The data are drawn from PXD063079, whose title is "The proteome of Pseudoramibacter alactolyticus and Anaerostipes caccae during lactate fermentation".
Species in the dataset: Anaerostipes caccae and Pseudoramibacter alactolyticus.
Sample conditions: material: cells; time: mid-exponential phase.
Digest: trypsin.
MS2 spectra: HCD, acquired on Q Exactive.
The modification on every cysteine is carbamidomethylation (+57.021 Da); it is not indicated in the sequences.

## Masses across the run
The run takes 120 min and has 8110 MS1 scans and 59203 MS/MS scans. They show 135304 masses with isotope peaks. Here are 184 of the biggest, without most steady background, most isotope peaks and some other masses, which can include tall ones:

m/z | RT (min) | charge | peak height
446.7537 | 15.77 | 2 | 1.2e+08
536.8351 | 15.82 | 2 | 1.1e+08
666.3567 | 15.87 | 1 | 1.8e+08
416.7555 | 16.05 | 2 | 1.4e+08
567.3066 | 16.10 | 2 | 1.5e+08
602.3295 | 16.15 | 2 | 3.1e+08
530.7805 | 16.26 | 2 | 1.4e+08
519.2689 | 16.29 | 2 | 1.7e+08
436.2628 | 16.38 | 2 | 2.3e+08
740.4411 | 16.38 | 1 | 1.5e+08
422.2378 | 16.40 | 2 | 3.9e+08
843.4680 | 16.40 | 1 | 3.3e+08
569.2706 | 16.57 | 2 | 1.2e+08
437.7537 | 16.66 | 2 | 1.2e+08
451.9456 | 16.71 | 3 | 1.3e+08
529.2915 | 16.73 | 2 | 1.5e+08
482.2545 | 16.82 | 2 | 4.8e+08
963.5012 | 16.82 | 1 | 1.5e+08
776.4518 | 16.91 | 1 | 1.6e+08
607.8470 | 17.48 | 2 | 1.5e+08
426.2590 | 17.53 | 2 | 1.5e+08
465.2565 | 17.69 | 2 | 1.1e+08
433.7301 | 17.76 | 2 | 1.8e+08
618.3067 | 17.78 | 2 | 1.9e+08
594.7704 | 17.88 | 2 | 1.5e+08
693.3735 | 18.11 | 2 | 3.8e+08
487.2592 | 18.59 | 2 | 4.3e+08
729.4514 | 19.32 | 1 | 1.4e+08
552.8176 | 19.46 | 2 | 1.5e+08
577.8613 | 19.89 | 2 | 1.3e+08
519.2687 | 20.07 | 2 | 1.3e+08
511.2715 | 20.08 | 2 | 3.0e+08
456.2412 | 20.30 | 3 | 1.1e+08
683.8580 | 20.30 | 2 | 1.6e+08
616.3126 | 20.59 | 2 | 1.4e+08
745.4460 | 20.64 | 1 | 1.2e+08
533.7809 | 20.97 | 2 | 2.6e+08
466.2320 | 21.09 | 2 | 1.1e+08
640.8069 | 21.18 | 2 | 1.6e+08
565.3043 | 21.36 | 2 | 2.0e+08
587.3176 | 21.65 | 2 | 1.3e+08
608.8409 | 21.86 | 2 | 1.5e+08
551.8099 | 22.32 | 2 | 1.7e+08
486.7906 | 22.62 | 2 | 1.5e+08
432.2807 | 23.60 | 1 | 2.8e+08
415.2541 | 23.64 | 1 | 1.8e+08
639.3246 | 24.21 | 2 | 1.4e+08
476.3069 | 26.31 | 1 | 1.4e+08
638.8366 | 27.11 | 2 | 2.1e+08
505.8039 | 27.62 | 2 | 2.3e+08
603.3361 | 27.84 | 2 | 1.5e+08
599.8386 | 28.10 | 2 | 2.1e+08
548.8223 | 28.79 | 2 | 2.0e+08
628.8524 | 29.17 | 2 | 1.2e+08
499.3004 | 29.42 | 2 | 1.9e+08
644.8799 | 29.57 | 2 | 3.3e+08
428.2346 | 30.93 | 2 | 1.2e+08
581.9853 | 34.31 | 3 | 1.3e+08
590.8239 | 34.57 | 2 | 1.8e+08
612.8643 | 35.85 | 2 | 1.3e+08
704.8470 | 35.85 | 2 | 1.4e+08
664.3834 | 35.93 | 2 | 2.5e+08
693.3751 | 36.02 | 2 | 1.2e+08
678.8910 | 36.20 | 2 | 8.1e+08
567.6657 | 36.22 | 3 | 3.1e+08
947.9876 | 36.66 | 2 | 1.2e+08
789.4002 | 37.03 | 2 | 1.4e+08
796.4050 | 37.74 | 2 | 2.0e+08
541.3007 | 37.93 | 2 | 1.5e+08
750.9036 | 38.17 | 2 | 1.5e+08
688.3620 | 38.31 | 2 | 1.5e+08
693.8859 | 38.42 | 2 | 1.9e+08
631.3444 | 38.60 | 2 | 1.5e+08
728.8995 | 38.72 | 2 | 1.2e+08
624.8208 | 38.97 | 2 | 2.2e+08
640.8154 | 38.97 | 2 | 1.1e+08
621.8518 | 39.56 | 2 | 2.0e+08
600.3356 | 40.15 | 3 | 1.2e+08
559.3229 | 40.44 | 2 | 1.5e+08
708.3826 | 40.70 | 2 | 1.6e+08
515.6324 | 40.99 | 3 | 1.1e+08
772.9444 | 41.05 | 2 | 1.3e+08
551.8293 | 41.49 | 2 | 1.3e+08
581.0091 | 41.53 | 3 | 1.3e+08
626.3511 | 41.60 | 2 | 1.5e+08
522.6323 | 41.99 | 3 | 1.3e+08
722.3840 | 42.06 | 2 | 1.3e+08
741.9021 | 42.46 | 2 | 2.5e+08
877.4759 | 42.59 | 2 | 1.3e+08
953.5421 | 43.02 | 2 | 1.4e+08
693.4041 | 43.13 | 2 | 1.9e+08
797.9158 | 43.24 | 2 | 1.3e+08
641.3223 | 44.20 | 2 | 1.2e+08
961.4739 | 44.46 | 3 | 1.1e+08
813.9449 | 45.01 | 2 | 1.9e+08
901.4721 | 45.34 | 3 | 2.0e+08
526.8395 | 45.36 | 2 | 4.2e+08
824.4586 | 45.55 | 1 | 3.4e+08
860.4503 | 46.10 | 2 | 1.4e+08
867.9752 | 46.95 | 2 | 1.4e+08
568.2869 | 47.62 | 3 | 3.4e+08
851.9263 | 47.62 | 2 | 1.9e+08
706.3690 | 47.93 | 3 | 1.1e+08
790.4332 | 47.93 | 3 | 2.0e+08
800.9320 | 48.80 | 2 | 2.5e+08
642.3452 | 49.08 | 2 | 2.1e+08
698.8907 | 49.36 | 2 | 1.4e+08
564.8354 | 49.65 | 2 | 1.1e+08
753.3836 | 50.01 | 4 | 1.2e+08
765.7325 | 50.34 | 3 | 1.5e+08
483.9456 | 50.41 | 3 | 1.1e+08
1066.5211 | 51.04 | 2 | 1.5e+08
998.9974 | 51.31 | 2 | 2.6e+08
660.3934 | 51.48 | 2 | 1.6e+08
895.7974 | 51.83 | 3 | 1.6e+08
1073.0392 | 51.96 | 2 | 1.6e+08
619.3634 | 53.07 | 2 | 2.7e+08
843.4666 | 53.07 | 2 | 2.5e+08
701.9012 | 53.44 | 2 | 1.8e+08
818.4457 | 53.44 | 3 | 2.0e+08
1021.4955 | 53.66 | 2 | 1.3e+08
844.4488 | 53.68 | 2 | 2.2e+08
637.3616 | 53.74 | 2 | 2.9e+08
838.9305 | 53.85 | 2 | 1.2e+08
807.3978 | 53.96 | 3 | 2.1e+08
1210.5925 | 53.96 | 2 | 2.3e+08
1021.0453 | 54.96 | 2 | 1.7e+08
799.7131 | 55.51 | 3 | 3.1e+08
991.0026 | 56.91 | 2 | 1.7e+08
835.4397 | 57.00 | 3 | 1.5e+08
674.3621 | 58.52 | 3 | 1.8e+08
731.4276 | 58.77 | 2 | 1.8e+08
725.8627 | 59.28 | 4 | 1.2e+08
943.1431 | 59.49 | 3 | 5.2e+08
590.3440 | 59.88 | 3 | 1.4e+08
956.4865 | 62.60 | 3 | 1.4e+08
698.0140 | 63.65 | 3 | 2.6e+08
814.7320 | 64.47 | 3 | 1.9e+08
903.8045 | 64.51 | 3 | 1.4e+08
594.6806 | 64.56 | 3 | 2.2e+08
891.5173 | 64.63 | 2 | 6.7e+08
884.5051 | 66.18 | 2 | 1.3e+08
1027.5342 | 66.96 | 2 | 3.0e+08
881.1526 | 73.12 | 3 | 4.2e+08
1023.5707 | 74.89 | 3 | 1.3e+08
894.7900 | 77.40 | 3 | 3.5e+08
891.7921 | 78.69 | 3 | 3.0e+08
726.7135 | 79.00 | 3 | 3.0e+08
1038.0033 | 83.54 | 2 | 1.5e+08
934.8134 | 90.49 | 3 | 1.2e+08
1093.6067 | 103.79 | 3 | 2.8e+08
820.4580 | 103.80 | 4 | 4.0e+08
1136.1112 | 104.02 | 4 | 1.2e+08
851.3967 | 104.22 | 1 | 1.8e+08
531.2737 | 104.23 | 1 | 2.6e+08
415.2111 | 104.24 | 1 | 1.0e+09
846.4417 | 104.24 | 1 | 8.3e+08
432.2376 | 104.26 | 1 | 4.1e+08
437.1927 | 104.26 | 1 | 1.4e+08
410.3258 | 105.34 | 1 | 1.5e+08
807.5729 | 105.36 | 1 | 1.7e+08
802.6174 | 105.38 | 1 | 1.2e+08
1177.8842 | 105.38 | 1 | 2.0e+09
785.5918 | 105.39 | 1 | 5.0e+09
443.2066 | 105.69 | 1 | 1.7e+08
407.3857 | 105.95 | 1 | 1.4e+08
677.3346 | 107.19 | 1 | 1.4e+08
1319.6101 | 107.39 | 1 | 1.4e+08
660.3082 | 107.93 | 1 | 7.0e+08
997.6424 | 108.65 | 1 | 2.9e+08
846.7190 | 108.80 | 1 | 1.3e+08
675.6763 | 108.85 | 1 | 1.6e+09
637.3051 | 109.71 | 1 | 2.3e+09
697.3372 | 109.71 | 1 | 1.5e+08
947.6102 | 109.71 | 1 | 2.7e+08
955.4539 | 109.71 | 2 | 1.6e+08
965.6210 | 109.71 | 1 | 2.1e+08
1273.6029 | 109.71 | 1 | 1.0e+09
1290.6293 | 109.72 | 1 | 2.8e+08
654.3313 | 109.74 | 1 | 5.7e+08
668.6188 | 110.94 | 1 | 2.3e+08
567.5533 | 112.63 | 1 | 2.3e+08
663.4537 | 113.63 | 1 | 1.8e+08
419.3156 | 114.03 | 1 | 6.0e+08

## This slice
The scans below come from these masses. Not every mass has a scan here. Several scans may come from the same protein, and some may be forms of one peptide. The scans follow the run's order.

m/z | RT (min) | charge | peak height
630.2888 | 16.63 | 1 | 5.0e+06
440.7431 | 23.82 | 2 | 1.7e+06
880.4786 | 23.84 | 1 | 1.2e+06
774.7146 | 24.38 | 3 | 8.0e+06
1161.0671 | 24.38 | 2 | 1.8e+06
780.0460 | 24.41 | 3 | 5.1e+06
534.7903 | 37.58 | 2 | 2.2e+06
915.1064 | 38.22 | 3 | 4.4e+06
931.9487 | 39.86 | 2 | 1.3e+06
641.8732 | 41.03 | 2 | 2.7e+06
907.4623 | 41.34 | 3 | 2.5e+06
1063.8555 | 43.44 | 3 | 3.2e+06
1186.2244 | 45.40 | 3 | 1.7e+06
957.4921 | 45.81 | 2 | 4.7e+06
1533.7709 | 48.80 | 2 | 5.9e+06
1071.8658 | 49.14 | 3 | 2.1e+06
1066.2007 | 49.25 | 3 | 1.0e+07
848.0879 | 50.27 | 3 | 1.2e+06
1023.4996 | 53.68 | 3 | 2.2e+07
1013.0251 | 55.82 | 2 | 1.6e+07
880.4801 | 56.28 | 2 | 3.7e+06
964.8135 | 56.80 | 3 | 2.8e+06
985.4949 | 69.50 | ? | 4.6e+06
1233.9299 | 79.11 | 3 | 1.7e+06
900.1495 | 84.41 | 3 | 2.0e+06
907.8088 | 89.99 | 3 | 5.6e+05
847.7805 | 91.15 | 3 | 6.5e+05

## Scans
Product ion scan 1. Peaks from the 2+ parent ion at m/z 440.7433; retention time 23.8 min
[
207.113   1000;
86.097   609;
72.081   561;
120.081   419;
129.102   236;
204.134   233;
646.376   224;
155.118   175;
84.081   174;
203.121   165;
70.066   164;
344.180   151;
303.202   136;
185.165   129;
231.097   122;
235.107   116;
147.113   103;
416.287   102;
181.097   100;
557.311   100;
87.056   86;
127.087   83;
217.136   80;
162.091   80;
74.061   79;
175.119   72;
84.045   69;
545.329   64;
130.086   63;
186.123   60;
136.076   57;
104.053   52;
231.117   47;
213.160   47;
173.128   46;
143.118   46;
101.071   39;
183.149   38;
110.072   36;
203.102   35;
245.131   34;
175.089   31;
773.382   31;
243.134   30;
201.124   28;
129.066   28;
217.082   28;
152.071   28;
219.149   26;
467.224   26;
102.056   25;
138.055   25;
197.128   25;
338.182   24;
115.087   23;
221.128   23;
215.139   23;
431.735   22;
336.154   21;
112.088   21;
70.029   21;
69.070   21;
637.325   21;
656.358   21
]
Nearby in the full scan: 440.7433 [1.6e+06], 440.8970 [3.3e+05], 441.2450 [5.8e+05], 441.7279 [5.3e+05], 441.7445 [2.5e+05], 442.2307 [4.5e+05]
Ions assigned: 147.113 [y1+] | 204.134 [y2+] | 303.202 [y3+] | 416.287 [y4+] | 545.329 [y5+] | 646.376 [y6+] | 235.107 [b2+] | 336.154 [b3+] | 129.102 [y1-H2O+] | 130.086 [y1-NH3+] | 186.123 [y2-H2O+] | 207.113 [a2+] | 431.735 [precursor-H2O++] | 185.165 [internal LV-CO] | 203.102 [internal TE-CO] | 213.160 [internal LV] | 215.139 [internal EL-CO] | 231.097 [internal TE] | 243.134 [internal EL] | 344.180 [internal TEL] | 72.081 [imm(V)] | 74.061 [imm(T)] | 84.045 [imm(E-H2O)] | 84.081 [imm(K-NH3)] | 86.097 [imm(L/I)] | 102.056 [imm(E)] | 120.081 [imm(F)]
Peptide matches:
1. SFTELVGK, probability 99%

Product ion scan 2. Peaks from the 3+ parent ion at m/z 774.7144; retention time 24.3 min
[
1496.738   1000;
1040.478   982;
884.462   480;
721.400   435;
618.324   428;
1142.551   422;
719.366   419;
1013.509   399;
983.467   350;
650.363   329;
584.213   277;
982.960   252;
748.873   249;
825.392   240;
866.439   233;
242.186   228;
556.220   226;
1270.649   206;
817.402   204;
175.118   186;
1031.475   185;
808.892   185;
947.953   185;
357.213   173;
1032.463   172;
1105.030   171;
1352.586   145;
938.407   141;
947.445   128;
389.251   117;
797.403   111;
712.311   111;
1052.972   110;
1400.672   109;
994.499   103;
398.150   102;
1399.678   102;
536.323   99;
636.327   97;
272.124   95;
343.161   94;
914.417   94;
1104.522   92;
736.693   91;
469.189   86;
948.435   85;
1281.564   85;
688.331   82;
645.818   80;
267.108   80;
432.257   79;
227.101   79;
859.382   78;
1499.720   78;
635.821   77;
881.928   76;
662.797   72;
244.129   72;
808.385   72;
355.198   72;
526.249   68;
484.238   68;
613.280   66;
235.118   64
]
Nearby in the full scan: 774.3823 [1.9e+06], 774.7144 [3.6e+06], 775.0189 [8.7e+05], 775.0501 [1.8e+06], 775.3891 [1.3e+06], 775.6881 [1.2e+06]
Ions assigned: 175.118 [y1+] | 389.251 [y3+] | 536.323 [y4+] | 650.363 [y5+] | 721.400 [y6+] | 884.462 [y7+] | 1013.509 [y8+] | 1142.551 [y9+] | 1270.649 [y10+] | 635.821 [y10++] | 1399.678 [y11+] | 1496.738 [y12+] | 748.873 [y12++] | 817.402 [y13++] | 881.928 [y14++] | 947.445 [y15++] | 982.960 [y16++] | 1040.478 [y17++] | 1104.522 [y18++] | 242.186 [b2+] | 357.213 [b3+] | 688.331 [b6+] | 825.392 [b7+] | 526.249 [b9++] | 808.892 [y13-NH3++] | 1031.475 [y17-H2O++] | 645.818 [b11-H2O++] | 797.403 [a7+] | 227.101 [internal PE] | 235.118 [internal HP] | 244.129 [internal KD] | 267.108 [internal EH] | 355.198 [internal PEK] | 398.150 [internal MEH] | 469.189 [internal AMEH] | 484.238 [internal PEKE] | 613.280 [internal PEKEE] | 636.327 [y10++ M+1] | 947.953 [y15++ M+1] | 983.467 [y16++ M+1] | 1105.030 [y18++ M+1] | 1400.672 [y11+ M+1]
Peptide matches:
1. LKDAMEHPEKEEYANFTIR at M+1, probability 99%

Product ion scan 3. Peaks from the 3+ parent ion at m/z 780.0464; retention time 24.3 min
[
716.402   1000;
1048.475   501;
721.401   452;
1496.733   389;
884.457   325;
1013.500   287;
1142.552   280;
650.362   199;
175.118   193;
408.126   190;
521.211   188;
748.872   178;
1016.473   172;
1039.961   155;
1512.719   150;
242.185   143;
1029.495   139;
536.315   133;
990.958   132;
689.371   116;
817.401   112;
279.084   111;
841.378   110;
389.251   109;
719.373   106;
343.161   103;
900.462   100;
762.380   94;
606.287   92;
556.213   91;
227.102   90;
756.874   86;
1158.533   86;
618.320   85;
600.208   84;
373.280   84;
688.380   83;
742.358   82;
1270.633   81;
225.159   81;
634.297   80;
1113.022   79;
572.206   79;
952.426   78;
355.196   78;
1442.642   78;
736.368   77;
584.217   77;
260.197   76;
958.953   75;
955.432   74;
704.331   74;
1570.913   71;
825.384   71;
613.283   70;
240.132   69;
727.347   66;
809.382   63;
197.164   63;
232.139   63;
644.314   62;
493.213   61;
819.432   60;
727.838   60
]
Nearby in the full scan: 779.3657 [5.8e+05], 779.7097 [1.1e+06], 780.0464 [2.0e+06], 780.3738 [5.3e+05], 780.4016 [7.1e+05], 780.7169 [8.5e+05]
Ions assigned: 175.118 [y1+] | 389.251 [y3+] | 536.315 [y4+] | 650.362 [y5+] | 721.401 [y6+] | 884.457 [y7+] | 1013.500 [y8+] | 1142.552 [y9+] | 1270.633 [y10+] | 1496.733 [y12+] | 748.872 [y12++] | 817.401 [y13++] | 955.432 [y15++] | 990.958 [y16++] | 1048.475 [y17++] | 242.185 [b2+] | 704.331 [b6+] | 841.378 [b7+] | 727.347 [b12++] | 1039.961 [y17-NH3++] | 225.159 [b2-NH3+] | 1016.473 [b17-H2O++] | 227.102 [internal PE] | 355.196 [internal PEK] | 613.283 [internal PEKEE]
Peptide matches:
1. LKDAM(ox)EHPEKEEYANFTIR at M+1, probability 98%

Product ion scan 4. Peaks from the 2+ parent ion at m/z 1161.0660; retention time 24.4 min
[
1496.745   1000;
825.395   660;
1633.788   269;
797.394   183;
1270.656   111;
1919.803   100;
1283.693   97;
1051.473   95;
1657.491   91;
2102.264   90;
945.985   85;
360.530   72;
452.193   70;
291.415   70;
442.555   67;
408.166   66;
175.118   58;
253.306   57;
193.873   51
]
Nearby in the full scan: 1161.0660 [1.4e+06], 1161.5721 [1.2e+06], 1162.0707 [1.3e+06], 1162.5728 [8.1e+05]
Ions assigned: 175.118 [y1+] | 1270.656 [y10+] | 1496.745 [y12+] | 1633.788 [y13+] | 825.395 [b7+] | 1051.473 [b9+] | 797.394 [a7+]
Peptide matches:
1. LKDAMEHPEKEEYANFTIR, probability 60%
2. none of these, probability 40%

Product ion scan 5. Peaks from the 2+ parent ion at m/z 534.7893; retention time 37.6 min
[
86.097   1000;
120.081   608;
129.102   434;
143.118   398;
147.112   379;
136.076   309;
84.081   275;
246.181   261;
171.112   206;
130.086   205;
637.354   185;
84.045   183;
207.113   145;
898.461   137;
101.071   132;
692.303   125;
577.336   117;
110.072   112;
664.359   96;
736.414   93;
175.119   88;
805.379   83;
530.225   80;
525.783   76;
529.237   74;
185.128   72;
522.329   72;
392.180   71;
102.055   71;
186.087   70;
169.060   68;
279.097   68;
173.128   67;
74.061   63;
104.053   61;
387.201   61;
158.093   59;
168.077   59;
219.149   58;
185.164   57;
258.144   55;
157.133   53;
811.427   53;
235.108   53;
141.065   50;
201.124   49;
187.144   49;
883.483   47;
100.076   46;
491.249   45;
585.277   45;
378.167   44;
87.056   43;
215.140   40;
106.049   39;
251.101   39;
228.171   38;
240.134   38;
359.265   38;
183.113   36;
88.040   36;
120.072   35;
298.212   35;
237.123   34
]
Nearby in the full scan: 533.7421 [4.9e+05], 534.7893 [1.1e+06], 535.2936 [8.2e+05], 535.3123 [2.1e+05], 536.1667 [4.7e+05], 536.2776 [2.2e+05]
Ions assigned: 147.112 [y1+] | 246.181 [y2+] | 577.336 [y5+] | 664.359 [y6+] | 811.427 [y7+] | 898.461 [y8+] | 171.112 [b2+] | 258.144 [b3+] | 129.102 [y1-H2O+] | 130.086 [y1-NH3+] | 228.171 [y2-H2O+] | 240.134 [b3-H2O+] | 387.201 [b4-H2O+] | 805.379 [b8-H2O+] | 143.118 [a2+] | 525.783 [precursor-H2O++] | 173.128 [internal LS-CO] | 183.113 [internal LS-H2O] | 201.124 [internal LS] | 207.113 [internal SF-CO] | 235.108 [internal SF] | 84.081 [imm(K-NH3)] | 86.097 [imm(L/I)] | 120.081 [imm(F)]
Peptide matches:
1. GLSFSPSFVK, probability 90%

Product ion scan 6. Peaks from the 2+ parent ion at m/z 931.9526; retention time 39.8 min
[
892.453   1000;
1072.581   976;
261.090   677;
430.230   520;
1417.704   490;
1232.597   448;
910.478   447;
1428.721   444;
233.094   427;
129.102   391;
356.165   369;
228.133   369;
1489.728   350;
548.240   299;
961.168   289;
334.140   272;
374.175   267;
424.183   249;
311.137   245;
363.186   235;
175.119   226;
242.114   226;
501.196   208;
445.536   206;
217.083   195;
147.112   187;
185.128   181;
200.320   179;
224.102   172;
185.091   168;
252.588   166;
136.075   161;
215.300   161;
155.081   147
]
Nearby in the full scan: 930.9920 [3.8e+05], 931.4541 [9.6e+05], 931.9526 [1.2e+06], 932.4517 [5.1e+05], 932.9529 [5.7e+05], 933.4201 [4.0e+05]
Ions assigned: 147.112 [y1+] | 363.186 [y3+] | 1072.581 [y10+] | 1232.597 [y11+] | 1417.704 [y13+] | 261.090 [b2+] | 374.175 [b3+] | 129.102 [y1-H2O+] | 356.165 [b3-H2O+] | 233.094 [a2+]
Peptide matches:
1. EMIAANCPGVETIISEK at M+1, probability 55%
2. EMIAAN(deam)CPGVETIISEK, probability 35%
Either deamidation, or the instrument picked a heavier isotope.

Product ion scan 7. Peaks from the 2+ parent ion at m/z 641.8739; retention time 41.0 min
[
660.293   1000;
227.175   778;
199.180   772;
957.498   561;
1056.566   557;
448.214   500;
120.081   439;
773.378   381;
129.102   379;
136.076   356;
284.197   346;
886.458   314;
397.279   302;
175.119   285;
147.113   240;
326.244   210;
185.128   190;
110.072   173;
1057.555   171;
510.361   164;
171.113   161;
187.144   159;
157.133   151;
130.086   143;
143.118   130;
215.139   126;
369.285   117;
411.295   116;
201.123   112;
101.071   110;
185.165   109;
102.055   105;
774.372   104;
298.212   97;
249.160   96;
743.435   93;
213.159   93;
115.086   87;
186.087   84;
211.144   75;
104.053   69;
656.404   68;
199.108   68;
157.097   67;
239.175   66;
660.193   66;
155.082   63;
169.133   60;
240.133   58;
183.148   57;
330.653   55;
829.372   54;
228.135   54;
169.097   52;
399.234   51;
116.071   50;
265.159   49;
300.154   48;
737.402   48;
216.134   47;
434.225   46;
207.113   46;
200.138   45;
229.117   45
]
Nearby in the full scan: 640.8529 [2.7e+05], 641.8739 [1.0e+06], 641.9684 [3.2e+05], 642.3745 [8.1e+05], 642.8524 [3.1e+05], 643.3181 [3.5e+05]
Ions assigned: 175.119 [y1+] | 448.214 [y4+] | 660.293 [y6+] | 330.653 [y6++] | 773.378 [y7+] | 886.458 [y8+] | 957.498 [y9+] | 1056.566 [y10+] | 227.175 [b2+] | 326.244 [b3+] | 397.279 [b4+] | 510.361 [b5+] | 199.180 [a2+] | 369.285 [a4+] | 143.118 [internal VA-CO] | 157.133 [internal AL-CO] | 171.113 [internal VA] | 183.148 [internal LP-CO] | 185.128 [internal AL] | 185.165 [internal IV-CO] | 211.144 [internal LP] | 213.159 [internal IV] | 284.197 [internal IVA] | 298.212 [internal ALL]
Peptide matches:
1. IIVALLPDTGDR, probability 99%

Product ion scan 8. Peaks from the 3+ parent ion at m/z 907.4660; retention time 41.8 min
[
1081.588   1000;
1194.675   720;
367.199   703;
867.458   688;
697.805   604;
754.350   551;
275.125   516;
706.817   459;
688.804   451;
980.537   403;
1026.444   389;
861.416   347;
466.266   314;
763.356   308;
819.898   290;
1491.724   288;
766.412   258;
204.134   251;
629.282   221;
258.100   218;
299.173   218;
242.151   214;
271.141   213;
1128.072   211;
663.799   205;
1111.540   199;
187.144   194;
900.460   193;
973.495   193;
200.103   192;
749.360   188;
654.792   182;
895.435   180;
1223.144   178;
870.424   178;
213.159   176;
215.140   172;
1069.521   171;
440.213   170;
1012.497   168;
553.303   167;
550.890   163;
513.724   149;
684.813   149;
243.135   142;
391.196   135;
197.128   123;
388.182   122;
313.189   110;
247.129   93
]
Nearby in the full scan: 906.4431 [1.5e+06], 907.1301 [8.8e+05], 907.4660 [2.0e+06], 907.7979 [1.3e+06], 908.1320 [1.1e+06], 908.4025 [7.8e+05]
Ions assigned: 204.134 [y2+] | 367.199 [y3+] | 466.266 [y4+] | 766.412 [y7+] | 867.458 [y8+] | 980.537 [y9+] | 1081.588 [y10+] | 1194.675 [y11+] | 1223.144 [y22++] | 275.125 [b2+] | 1026.444 [b8+] | 513.724 [b8++] | 706.817 [b12++] | 763.356 [b13++] | 819.898 [b14++] | 870.424 [b15++] | 654.792 [b11-NH3++] | 697.805 [b12-H2O++] | 754.350 [b13-H2O++] | 861.416 [b15-H2O++] | 1012.497 [b18-NH3++] | 1069.521 [b19-NH3++] | 247.129 [a2+] | 187.144 [internal LT-CO] | 197.128 [internal LT-H2O] | 215.140 [internal LT] | 313.189 [internal NVV]
Peptide matches:
1. HHTYRDSEPTTSILTITSNVVYGK at M+1, probability 90%

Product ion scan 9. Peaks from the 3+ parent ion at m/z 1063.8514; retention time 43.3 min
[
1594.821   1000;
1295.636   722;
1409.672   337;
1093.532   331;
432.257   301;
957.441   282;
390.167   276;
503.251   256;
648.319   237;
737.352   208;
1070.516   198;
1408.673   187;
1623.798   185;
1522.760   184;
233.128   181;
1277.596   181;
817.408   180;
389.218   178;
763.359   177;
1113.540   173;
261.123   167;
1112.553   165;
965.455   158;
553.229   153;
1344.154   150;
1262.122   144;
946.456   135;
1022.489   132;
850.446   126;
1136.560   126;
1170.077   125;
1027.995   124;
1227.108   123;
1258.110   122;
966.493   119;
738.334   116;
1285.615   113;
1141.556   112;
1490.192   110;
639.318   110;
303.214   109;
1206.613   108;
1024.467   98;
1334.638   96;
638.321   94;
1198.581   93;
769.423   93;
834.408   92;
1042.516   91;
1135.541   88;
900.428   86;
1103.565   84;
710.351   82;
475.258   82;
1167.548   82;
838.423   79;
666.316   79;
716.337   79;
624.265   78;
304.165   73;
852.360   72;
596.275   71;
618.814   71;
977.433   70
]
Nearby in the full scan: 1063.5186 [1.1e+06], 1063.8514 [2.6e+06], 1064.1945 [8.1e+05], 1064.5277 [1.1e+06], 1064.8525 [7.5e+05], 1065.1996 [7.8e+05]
Ions assigned: 303.214 [y2+] | 432.257 [y3+] | 763.359 [y6+] | 900.428 [y7+] | 957.441 [y8+] | 1070.516 [y9+] | 1141.556 [y10+] | 1198.581 [y11+] | 1295.636 [y12+] | 648.319 [y12++] | 1409.672 [y13+] | 1522.760 [y14+] | 1623.798 [y15+] | 1027.995 [y19++] | 1227.108 [y23++] | 1344.154 [y25++] | 1408.673 [y26++] | 1490.192 [y27++] | 503.251 [b4+] | 666.316 [b5+] | 737.352 [b6+] | 850.446 [b7+] | 965.455 [b8+] | 1022.489 [b9+] | 639.318 [y12-H2O++] | 475.258 [a4+] | 638.321 [a5+] | 233.128 [internal PY-CO] | 261.123 [internal PY] | 390.167 [internal PYE] | 553.229 [internal PYEY] | 624.265 [internal PYEYA]
Peptide matches:
1. LPYEYALDGISN(deam)TQTINPGALGHSEDERK, probability 55%
2. LPYEYALDGISNTQ(deam)TINPGALGHSEDERK, probability 25%
3. none of these, probability 20%
Localization is not certain.

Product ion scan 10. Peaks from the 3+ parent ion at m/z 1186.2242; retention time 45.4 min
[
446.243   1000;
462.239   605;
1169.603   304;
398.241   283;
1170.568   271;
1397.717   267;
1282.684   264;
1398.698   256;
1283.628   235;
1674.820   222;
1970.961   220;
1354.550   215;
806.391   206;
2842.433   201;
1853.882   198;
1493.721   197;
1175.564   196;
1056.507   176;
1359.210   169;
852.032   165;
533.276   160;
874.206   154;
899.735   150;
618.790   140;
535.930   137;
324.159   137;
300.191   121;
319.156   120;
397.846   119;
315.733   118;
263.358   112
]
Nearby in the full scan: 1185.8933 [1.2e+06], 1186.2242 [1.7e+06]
Ions assigned: -
Peptide matches: no confident match

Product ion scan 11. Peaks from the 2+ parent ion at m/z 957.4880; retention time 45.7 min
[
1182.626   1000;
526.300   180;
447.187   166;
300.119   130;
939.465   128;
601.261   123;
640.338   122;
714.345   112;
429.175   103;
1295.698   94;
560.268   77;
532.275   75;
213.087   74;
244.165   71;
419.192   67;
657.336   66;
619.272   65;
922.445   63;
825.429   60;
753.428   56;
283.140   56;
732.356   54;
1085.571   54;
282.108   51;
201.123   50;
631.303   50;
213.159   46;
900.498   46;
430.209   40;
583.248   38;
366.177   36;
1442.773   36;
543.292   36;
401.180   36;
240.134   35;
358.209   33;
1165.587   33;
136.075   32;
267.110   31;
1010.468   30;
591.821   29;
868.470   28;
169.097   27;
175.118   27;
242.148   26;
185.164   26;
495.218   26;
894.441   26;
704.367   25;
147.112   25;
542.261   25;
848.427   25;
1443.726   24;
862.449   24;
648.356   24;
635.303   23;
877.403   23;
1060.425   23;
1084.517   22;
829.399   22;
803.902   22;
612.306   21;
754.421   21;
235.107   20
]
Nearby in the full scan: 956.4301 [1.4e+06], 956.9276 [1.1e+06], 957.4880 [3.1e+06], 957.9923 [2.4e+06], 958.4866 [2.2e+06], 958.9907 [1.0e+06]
Ions assigned: 147.112 [y1+] | 244.165 [y2+] | 358.209 [y3+] | 526.300 [y5+] | 640.338 [y6+] | 753.428 [y7+] | 900.498 [y8+] | 1085.571 [y10+] | 543.292 [y10++] | 1182.626 [y11+] | 591.821 [y11++] | 1295.698 [y12+] | 648.356 [y12++] | 1442.773 [y13+] | 619.272 [b6+] | 732.356 [b7+] | 829.399 [b8+] | 1165.587 [y11-NH3+] | 862.449 [y16-H2O++] | 601.261 [b6-H2O+] | 714.345 [b7-H2O+] | 242.148 [a3+] | 169.097 [internal PA] | 213.087 [internal PD] | 235.107 [internal SF] | 282.108 [internal PDS-H2O] | 283.140 [internal PGQ] | 300.119 [internal PDS] | 430.209 [internal PGQF] | 447.187 [internal PDSF] | 560.268 [internal PDSFI] | 657.336 [internal PGQFIN]
Peptide matches:
1. ATPDSFIPGQFINPANPK, probability 99%

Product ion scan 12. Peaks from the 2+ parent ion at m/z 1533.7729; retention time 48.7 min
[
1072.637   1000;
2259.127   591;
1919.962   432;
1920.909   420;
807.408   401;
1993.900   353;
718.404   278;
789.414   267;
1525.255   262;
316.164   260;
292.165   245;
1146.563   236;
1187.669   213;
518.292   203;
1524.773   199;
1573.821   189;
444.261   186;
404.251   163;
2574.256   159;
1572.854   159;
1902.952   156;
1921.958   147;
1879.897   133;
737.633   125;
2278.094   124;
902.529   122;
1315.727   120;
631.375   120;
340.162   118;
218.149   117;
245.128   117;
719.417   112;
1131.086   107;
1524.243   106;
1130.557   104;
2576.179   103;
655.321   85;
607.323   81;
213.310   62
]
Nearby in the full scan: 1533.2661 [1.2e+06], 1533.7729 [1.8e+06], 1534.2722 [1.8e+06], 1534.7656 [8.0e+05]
Ions assigned: 218.149 [y2+] | 404.251 [y4+] | 518.292 [y5+] | 631.375 [y6+] | 718.404 [y7+] | 902.529 [y9+] | 1072.637 [y11+] | 1187.669 [y12+] | 1315.727 [y13+] | 1919.962 [y19+] | 2259.127 [y23+] | 2574.256 [y26+] | 807.408 [b7+] | 1146.563 [b11+] | 1993.900 [b19+] | 1902.952 [y19-NH3+] | 1524.243 [precursor-H2O++] | 1524.773 [precursor-NH3++] | 245.128 [internal PF] | 292.165 [internal YK] | 316.164 [internal PFA] | 340.162 [internal PGAN] | 444.261 [internal KPFA]
Peptide matches:
1. EAYKPFAPGANPSYGAEQN(deam)GLLASLNSVAK at M+1, probability 90%

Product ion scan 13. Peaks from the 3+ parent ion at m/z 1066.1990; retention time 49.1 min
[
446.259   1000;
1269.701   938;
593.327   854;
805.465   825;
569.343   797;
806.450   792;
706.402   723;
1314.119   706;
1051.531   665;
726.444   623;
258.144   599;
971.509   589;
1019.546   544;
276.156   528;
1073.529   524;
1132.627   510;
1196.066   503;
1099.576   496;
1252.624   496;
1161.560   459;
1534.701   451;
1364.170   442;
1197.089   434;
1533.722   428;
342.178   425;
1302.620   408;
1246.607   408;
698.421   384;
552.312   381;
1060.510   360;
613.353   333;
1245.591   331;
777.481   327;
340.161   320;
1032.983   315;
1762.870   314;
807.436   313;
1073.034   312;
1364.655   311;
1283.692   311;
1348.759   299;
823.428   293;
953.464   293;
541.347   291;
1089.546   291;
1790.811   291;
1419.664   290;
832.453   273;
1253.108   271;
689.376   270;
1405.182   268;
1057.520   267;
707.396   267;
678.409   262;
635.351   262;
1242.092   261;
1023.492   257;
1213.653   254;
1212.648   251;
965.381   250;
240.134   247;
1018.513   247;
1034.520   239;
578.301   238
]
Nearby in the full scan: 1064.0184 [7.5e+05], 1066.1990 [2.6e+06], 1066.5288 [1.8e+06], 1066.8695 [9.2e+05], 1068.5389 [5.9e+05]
Ions assigned: 276.156 [y2+] | 446.259 [y4+] | 593.327 [y5+] | 806.450 [y7+] | 1019.546 [y9+] | 1132.627 [y10+] | 1269.701 [y11+] | 635.351 [y11++] | 1073.034 [y19++] | 1196.066 [y21++] | 1245.591 [y22++] | 1314.119 [y23++] | 569.343 [b5+] | 706.402 [b6+] | 805.465 [b7+] | 1051.531 [b9+] | 1533.722 [b13+] | 258.144 [y2-H2O+] | 823.428 [y15-NH3++] | 340.161 [b3-NH3+] | 552.312 [b5-NH3+] | 689.376 [b6-NH3+] | 1034.520 [b9-NH3+] | 1023.492 [b18-H2O++] | 541.347 [a5+] | 342.178 [internal NNL] | 1073.529 [y19++ M+1]
Peptide matches:
1. KNNLVHVMDGYFDQGAHHLNVNVFGIEK at M+1, probability 90%

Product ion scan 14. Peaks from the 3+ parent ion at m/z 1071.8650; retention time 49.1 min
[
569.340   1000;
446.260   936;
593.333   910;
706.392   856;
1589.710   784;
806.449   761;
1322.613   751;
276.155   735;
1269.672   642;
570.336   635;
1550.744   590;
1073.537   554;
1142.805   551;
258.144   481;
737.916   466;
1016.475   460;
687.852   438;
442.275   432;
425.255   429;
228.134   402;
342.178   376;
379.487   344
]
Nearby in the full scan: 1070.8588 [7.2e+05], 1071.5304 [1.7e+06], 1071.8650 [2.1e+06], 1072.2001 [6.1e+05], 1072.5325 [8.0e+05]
Ions assigned: 276.155 [y2+] | 446.260 [y4+] | 593.333 [y5+] | 806.449 [y7+] | 1269.672 [y11+] | 569.340 [b5+] | 706.392 [b6+] | 258.144 [y2-H2O+] | 228.134 [internal NL] | 342.178 [internal NNL]
Peptide matches:
1. KNNLVHVM(ox)DGYFDQGAHHLNVNVFGIEK at M+2, probability 50%
2. KNNLVHVM(ox)DGYFDQGAHHLN(deam)VNVFGIEK at M+1, probability 15%
3. KNNLVHVMDGYFDQGAH(ox)HLNVNVFGIEK at M+2, probability 10%
4. KNNLVHVMDGYFDQGAHH(ox)LNVNVFGIEK at M+2, probability 10%
5. none of these, probability 15%

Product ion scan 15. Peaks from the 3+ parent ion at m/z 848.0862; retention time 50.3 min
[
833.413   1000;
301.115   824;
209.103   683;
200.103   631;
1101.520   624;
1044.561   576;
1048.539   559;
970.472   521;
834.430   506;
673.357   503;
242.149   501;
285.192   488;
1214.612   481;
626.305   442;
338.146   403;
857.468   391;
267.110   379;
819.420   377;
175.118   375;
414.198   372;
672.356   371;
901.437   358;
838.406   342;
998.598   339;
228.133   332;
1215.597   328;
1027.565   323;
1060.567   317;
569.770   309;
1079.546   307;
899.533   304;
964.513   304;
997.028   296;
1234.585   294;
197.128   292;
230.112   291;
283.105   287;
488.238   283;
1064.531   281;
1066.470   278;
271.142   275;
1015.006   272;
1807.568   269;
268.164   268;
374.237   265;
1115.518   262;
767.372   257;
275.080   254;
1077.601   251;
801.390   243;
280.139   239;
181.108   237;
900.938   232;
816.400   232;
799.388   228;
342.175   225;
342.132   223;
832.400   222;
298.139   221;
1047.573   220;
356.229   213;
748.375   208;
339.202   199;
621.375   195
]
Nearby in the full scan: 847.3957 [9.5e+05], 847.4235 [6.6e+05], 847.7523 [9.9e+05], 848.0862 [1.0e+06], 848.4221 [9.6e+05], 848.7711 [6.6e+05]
Ions assigned: 175.118 [y1+] | 833.413 [y7+] | 970.472 [y8+] | 1101.520 [y9+] | 1214.612 [y10+] | 900.938 [y16++] | 1015.006 [y18++] | 1064.531 [y19++] | 301.115 [b3+] | 414.198 [b4+] | 816.400 [y7-NH3+] | 283.105 [b3-H2O+] | 901.437 [y16++ M+1]
Peptide matches:
1. DGQIVQ(deam)VGTGEEILMHPADEFVR at M+1, probability 65%
2. DGQIVQVGTGEEILMHPADEFVR at M+2, probability 25%
Either deamidation, or the instrument picked a heavier isotope.

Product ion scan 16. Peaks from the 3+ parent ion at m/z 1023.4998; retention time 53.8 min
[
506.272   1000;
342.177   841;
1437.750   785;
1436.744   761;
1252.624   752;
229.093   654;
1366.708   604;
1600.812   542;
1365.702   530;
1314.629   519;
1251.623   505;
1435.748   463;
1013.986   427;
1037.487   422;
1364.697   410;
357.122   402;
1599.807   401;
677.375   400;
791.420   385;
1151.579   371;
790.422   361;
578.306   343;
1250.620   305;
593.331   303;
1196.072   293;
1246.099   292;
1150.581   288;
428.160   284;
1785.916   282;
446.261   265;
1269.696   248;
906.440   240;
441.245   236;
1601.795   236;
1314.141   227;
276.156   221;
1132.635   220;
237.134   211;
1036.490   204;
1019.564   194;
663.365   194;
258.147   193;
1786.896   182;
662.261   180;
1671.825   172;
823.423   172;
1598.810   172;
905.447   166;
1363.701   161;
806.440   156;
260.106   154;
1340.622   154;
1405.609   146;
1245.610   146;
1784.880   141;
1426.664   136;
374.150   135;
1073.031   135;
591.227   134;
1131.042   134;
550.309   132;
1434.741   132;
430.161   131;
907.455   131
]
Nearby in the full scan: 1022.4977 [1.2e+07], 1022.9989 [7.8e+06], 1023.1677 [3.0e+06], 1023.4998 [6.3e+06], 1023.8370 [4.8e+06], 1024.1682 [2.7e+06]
Ions assigned: 276.156 [y2+] | 446.261 [y4+] | 593.331 [y5+] | 806.440 [y7+] | 1019.564 [y9+] | 1132.635 [y10+] | 1269.696 [y11+] | 1073.031 [y19++] | 1196.072 [y21++] | 1245.610 [y22++] | 1314.141 [y23++] | 229.093 [b2+] | 342.177 [b3+] | 441.245 [b4+] | 578.306 [b5+] | 677.375 [b6+] | 1405.609 [b12+] | 258.147 [y2-H2O+] | 823.423 [y15-NH3++] | 550.309 [a5+]
Peptide matches:
1. NNLVHVMDGYFDQGAHHLNVNVFGIEK at M+1, probability 98%

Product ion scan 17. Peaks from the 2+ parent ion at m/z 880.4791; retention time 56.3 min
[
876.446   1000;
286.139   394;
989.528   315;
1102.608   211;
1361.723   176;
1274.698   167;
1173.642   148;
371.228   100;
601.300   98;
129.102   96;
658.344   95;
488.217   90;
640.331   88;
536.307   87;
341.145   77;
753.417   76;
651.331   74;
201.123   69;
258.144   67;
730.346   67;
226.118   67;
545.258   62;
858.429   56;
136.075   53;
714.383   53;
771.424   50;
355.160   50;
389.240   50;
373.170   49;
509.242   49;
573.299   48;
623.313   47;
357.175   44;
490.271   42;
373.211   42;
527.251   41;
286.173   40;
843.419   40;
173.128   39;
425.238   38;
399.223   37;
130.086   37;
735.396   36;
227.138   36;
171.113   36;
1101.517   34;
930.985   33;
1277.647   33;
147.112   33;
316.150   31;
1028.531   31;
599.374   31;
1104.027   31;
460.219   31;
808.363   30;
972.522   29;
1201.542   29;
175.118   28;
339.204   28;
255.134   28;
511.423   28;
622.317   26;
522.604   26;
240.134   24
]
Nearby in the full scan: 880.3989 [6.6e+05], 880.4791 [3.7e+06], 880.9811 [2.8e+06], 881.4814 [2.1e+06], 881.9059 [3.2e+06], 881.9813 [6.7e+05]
Ions assigned: 147.112 [y1+] | 389.240 [y3+] | 536.307 [y4+] | 651.331 [y5+] | 876.446 [y7+] | 989.528 [y8+] | 1102.608 [y9+] | 1173.642 [y10+] | 1274.698 [y11+] | 1361.723 [y12+] | 171.113 [b2+] | 286.139 [b3+] | 399.223 [b4+] | 658.344 [b7+] | 771.424 [b8+] | 129.102 [y1-H2O+] | 130.086 [y1-NH3+] | 371.228 [y3-H2O+] | 858.429 [y7-H2O+] | 640.331 [b7-H2O+] | 753.417 [b8-H2O+] | 258.144 [a3+] | 173.128 [internal LS-CO] | 201.123 [internal LS] | 226.118 [internal PQ] | 316.150 [internal DLS] | 339.204 [internal LPQ] | 341.145 [internal PQD] | 373.170 [internal GDLS] | 488.217 [internal PQDF] | 601.300 [internal PQDFL]
Peptide matches:
1. IGDLSTALLPQDFLEK, probability 99%

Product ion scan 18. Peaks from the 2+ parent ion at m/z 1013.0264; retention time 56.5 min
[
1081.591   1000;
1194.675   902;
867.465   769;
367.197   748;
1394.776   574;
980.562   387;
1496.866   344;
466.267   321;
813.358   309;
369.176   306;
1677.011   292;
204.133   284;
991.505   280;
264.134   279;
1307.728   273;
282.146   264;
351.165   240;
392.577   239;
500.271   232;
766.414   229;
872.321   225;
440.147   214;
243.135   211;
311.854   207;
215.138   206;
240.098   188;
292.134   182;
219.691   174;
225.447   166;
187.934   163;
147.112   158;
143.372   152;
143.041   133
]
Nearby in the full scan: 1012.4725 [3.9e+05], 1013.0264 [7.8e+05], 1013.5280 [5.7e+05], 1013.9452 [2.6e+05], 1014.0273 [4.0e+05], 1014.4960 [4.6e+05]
Ions assigned: 147.112 [y1+] | 204.133 [y2+] | 367.197 [y3+] | 466.267 [y4+] | 766.414 [y7+] | 867.465 [y8+] | 1081.591 [y10+] | 1194.675 [y11+] | 1394.776 [y13+] | 813.358 [b8-H2O+] | 215.138 [internal LT] | 500.271 [internal PTTSI]
Peptide matches:
1. DSEPTTSILTITSNVVYGK, probability 99%

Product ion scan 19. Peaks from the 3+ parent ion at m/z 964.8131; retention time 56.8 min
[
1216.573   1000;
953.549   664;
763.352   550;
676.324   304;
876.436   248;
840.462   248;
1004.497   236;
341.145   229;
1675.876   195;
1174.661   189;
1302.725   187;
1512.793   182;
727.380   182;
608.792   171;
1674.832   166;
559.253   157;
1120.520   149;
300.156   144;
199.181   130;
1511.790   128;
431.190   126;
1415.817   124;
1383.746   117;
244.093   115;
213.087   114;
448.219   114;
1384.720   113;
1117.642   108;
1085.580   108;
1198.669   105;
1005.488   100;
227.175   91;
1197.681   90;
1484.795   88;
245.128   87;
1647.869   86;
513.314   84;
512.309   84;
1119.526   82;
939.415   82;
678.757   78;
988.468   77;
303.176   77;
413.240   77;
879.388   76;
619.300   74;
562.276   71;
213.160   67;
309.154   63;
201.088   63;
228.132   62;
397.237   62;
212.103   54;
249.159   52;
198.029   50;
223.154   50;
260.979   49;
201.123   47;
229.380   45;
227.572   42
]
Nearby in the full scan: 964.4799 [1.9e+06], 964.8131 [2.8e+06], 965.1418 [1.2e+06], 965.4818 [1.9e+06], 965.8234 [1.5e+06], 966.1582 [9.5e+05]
Ions assigned: 303.176 [y2+] | 562.276 [y4+] | 619.300 [y5+] | 676.324 [y6+] | 763.352 [y7+] | 876.436 [y8+] | 1004.497 [y9+] | 1119.526 [y10+] | 1216.573 [y11+] | 608.792 [y11++] | 227.175 [b2+] | 727.380 [b6+] | 840.462 [b7+] | 953.549 [b8+] | 1197.681 [b10+] | 1383.746 [b12+] | 1511.790 [b13+] | 199.181 [a2+] | 201.123 [internal LS] | 213.087 [internal PD] | 244.093 [internal DQ] | 245.128 [internal PF] | 341.145 [internal PDQ] | 431.190 [internal PFAD] | 559.253 [internal PFADQ] | 1120.520 [y10+ M+1] | 1512.793 [b13+ M+1]
Peptide matches:
1. ILESFHLLPFADQYPDQLSGGMQQR at M+2, probability 99%

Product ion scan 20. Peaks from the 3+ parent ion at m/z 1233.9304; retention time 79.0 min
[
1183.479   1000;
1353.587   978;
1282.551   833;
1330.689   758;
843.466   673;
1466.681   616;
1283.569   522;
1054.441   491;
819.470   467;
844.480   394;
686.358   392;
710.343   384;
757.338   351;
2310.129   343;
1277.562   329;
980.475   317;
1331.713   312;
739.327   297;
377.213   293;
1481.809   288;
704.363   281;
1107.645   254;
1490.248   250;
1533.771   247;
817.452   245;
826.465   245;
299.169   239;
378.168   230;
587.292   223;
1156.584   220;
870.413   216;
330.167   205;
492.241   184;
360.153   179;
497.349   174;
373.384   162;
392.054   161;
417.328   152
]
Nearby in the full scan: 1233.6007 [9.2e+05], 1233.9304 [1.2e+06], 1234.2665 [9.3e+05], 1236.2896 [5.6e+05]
Ions assigned: 377.213 [y3+] | 492.241 [y4+] | 710.343 [y6+] | 1054.441 [y9+] | 1183.479 [y10+] | 1282.551 [y11+] | 1353.587 [y12+] | 1466.681 [y13+] | 299.169 [b3+] | 843.466 [b9+] | 1156.584 [b12+] | 330.167 [internal DTL]
Peptide matches:
1. IQGIGAGFVPDTLNTDIYDEIIAVENDDAFDTTR at M+1, probability 85%
2. IQGIGAGFVPDTLN(deam)TDIYDEIIAVENDDAFDTTR, probability 5%
Either deamidation, or the instrument picked a heavier isotope.

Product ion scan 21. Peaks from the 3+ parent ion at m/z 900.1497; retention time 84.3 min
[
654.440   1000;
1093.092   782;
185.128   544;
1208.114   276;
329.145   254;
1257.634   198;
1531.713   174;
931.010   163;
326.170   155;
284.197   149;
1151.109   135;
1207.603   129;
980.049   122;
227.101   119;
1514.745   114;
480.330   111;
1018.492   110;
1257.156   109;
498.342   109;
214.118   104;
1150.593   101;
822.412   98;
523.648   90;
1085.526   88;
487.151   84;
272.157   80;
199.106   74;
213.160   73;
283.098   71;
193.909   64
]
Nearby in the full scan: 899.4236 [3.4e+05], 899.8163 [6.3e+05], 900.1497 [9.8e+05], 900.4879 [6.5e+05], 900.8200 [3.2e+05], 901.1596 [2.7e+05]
Ions assigned: 654.440 [y5+] | 980.049 [y17++] | 1093.092 [y19++] | 1150.593 [y20++] | 1207.603 [y21++] | 1257.156 [y22++] | 185.128 [b2+] | 284.197 [b3+] | 199.106 [internal PE-CO] | 213.160 [internal IV] | 214.118 [internal VN] | 227.101 [internal PE] | 326.170 [internal PEV] | 329.145 [internal VND] | 480.330 [internal PLIR] | 1208.114 [y21++ M+1]
Peptide matches:
1. AIVNDPEVLLMDEAFSALDPLIRR at M+1, probability 85%
2. none of these, probability 15%

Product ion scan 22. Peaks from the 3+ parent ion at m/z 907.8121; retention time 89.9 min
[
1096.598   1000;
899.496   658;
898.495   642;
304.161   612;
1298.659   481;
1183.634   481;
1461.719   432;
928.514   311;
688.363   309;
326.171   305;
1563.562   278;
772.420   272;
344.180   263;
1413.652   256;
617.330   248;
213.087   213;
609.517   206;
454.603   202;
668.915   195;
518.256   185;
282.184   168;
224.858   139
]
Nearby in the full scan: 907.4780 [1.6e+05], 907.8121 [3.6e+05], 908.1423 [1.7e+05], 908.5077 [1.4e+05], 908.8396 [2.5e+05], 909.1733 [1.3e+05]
Ions assigned: 304.161 [y2+] | 518.256 [y4+] | 617.330 [y5+] | 688.363 [y6+] | 898.495 [y8+] | 1096.598 [y10+] | 1183.634 [y11+] | 1298.659 [y12+] | 1461.719 [y13+] | 344.180 [b3+] | 772.420 [b7+] | 213.087 [b2-H2O+] | 326.171 [b3-H2O+] | 899.496 [y8+ M+1]
Peptide matches:
1. ETLVTDIFNLIYDSPTPLAVVDER at M+1, probability 85%
2. none of these, probability 15%

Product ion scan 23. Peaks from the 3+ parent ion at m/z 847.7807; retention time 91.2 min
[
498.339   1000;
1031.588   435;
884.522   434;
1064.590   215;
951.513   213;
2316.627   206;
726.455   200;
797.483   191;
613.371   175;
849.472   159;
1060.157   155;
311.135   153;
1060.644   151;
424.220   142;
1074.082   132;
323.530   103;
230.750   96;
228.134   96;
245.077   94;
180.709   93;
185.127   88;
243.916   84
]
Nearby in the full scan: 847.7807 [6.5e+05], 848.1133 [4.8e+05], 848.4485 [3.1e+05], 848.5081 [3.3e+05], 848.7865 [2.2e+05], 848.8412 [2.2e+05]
Ions assigned: 498.339 [y4+] | 613.371 [y5+] | 726.455 [y6+] | 797.483 [y7+] | 884.522 [y8+] | 1031.588 [y9+] | 185.127 [b2+] | 951.513 [b9+] | 1064.590 [b10+] | 245.077 [internal DE]
Peptide matches:
1. AIVNDPEVLLMDEAFSALDPLIR, probability 90%

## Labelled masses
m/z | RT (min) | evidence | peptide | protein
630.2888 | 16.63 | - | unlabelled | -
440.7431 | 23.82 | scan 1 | SFTELVGK | cysK
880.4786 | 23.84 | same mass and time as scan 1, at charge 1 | SFTELVGK | cysK
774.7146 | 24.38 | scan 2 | LKDAMEHPEKEEYANFTIR at M+1 | pflB
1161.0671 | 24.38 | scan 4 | LKDAMEHPEKEEYANFTIR (uncertain) | pflB, if the peptide is right
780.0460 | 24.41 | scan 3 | LKDAM(ox)EHPEKEEYANFTIR at M+1 | pflB
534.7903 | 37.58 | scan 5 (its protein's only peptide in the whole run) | GLSFSPSFVK | Uncharacterized protein (E6MGW5) (rests on one peptide)
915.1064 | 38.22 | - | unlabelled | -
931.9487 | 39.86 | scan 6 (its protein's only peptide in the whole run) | EMIAANCPGVETIISEK at M+1 (uncertain) | GTP cyclohydrolase 1 type 2 homolog (E6MF41) (rests on one peptide)
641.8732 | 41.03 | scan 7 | IIVALLPDTGDR | cysK
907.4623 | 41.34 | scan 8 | HHTYRDSEPTTSILTITSNVVYGK at M+1 | pflB
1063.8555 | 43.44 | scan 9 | LPYEYALDGISN(deam)TQTINPGALGHSEDERK (uncertain) | pflB, if the peptide is right
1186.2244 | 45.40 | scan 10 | unlabelled | -
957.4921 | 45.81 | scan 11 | ATPDSFIPGQFINPANPK | cysK
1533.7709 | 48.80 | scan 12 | EAYKPFAPGANPSYGAEQN(deam)GLLASLNSVAK at M+1 | pflB
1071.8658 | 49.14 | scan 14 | KNNLVHVM(ox)DGYFDQGAHHLNVNVFGIEK at M+2 (only a guess) | pflB, if the peptide is right
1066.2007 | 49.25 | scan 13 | KNNLVHVMDGYFDQGAHHLNVNVFGIEK at M+1 | pflB
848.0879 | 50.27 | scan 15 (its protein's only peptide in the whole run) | DGQIVQ(deam)VGTGEEILMHPADEFVR at M+1 (uncertain) | proV (rests on one peptide)
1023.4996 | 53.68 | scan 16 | NNLVHVMDGYFDQGAHHLNVNVFGIEK at M+1 | pflB
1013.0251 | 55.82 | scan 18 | DSEPTTSILTITSNVVYGK | pflB
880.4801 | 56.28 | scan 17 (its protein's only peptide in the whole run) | IGDLSTALLPQDFLEK | GTP cyclohydrolase 1 type 2 homolog (E6MF41) (rests on one peptide)
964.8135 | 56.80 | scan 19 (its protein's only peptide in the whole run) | ILESFHLLPFADQYPDQLSGGMQQR at M+2 | proV (rests on one peptide)
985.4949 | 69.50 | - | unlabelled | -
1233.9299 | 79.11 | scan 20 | IQGIGAGFVPDTLNTDIYDEIIAVENDDAFDTTR at M+1 | cysK
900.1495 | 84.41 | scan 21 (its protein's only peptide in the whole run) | AIVNDPEVLLMDEAFSALDPLIRR at M+1 | proV (rests on one peptide)
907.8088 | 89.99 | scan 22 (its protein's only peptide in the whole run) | ETLVTDIFNLIYDSPTPLAVVDER at M+1 | proV (rests on one peptide)
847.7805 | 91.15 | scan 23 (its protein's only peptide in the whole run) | AIVNDPEVLLMDEAFSALDPLIR | proV (rests on one peptide)

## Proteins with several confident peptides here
- Scans 1, 7, 11 and 20: 4 peptides of Cysteine synthase (cysK, E6MGQ2). These scans cover residues 7-14, 138-155, 223-256 and 290-301 of its 306 residues.
- Scans 2, 3, 8, 12, 13, 16 and 18: 6 peptides of Formate acetyltransferase (pflB, E6MHQ6). These scans cover residues 583-606, 616-645 and 674-720 of its 748 residues. Scans 4, 9 and 14 may belong here too.
- Scans 6 and 17: 2 peptides of GTP cyclohydrolase 1 type 2 homolog (HMP0721_0624, E6MF41). These scans cover residues 254-269 and 352-368 of its 376 residues.
- Scans 15, 19, 21, 22 and 23: 5 peptides of Quaternary amine transport ATP-binding protein (proV, E6MEC4). These scans cover residues 147-171, 177-200, 239-261 and 349-372 of its 414 residues.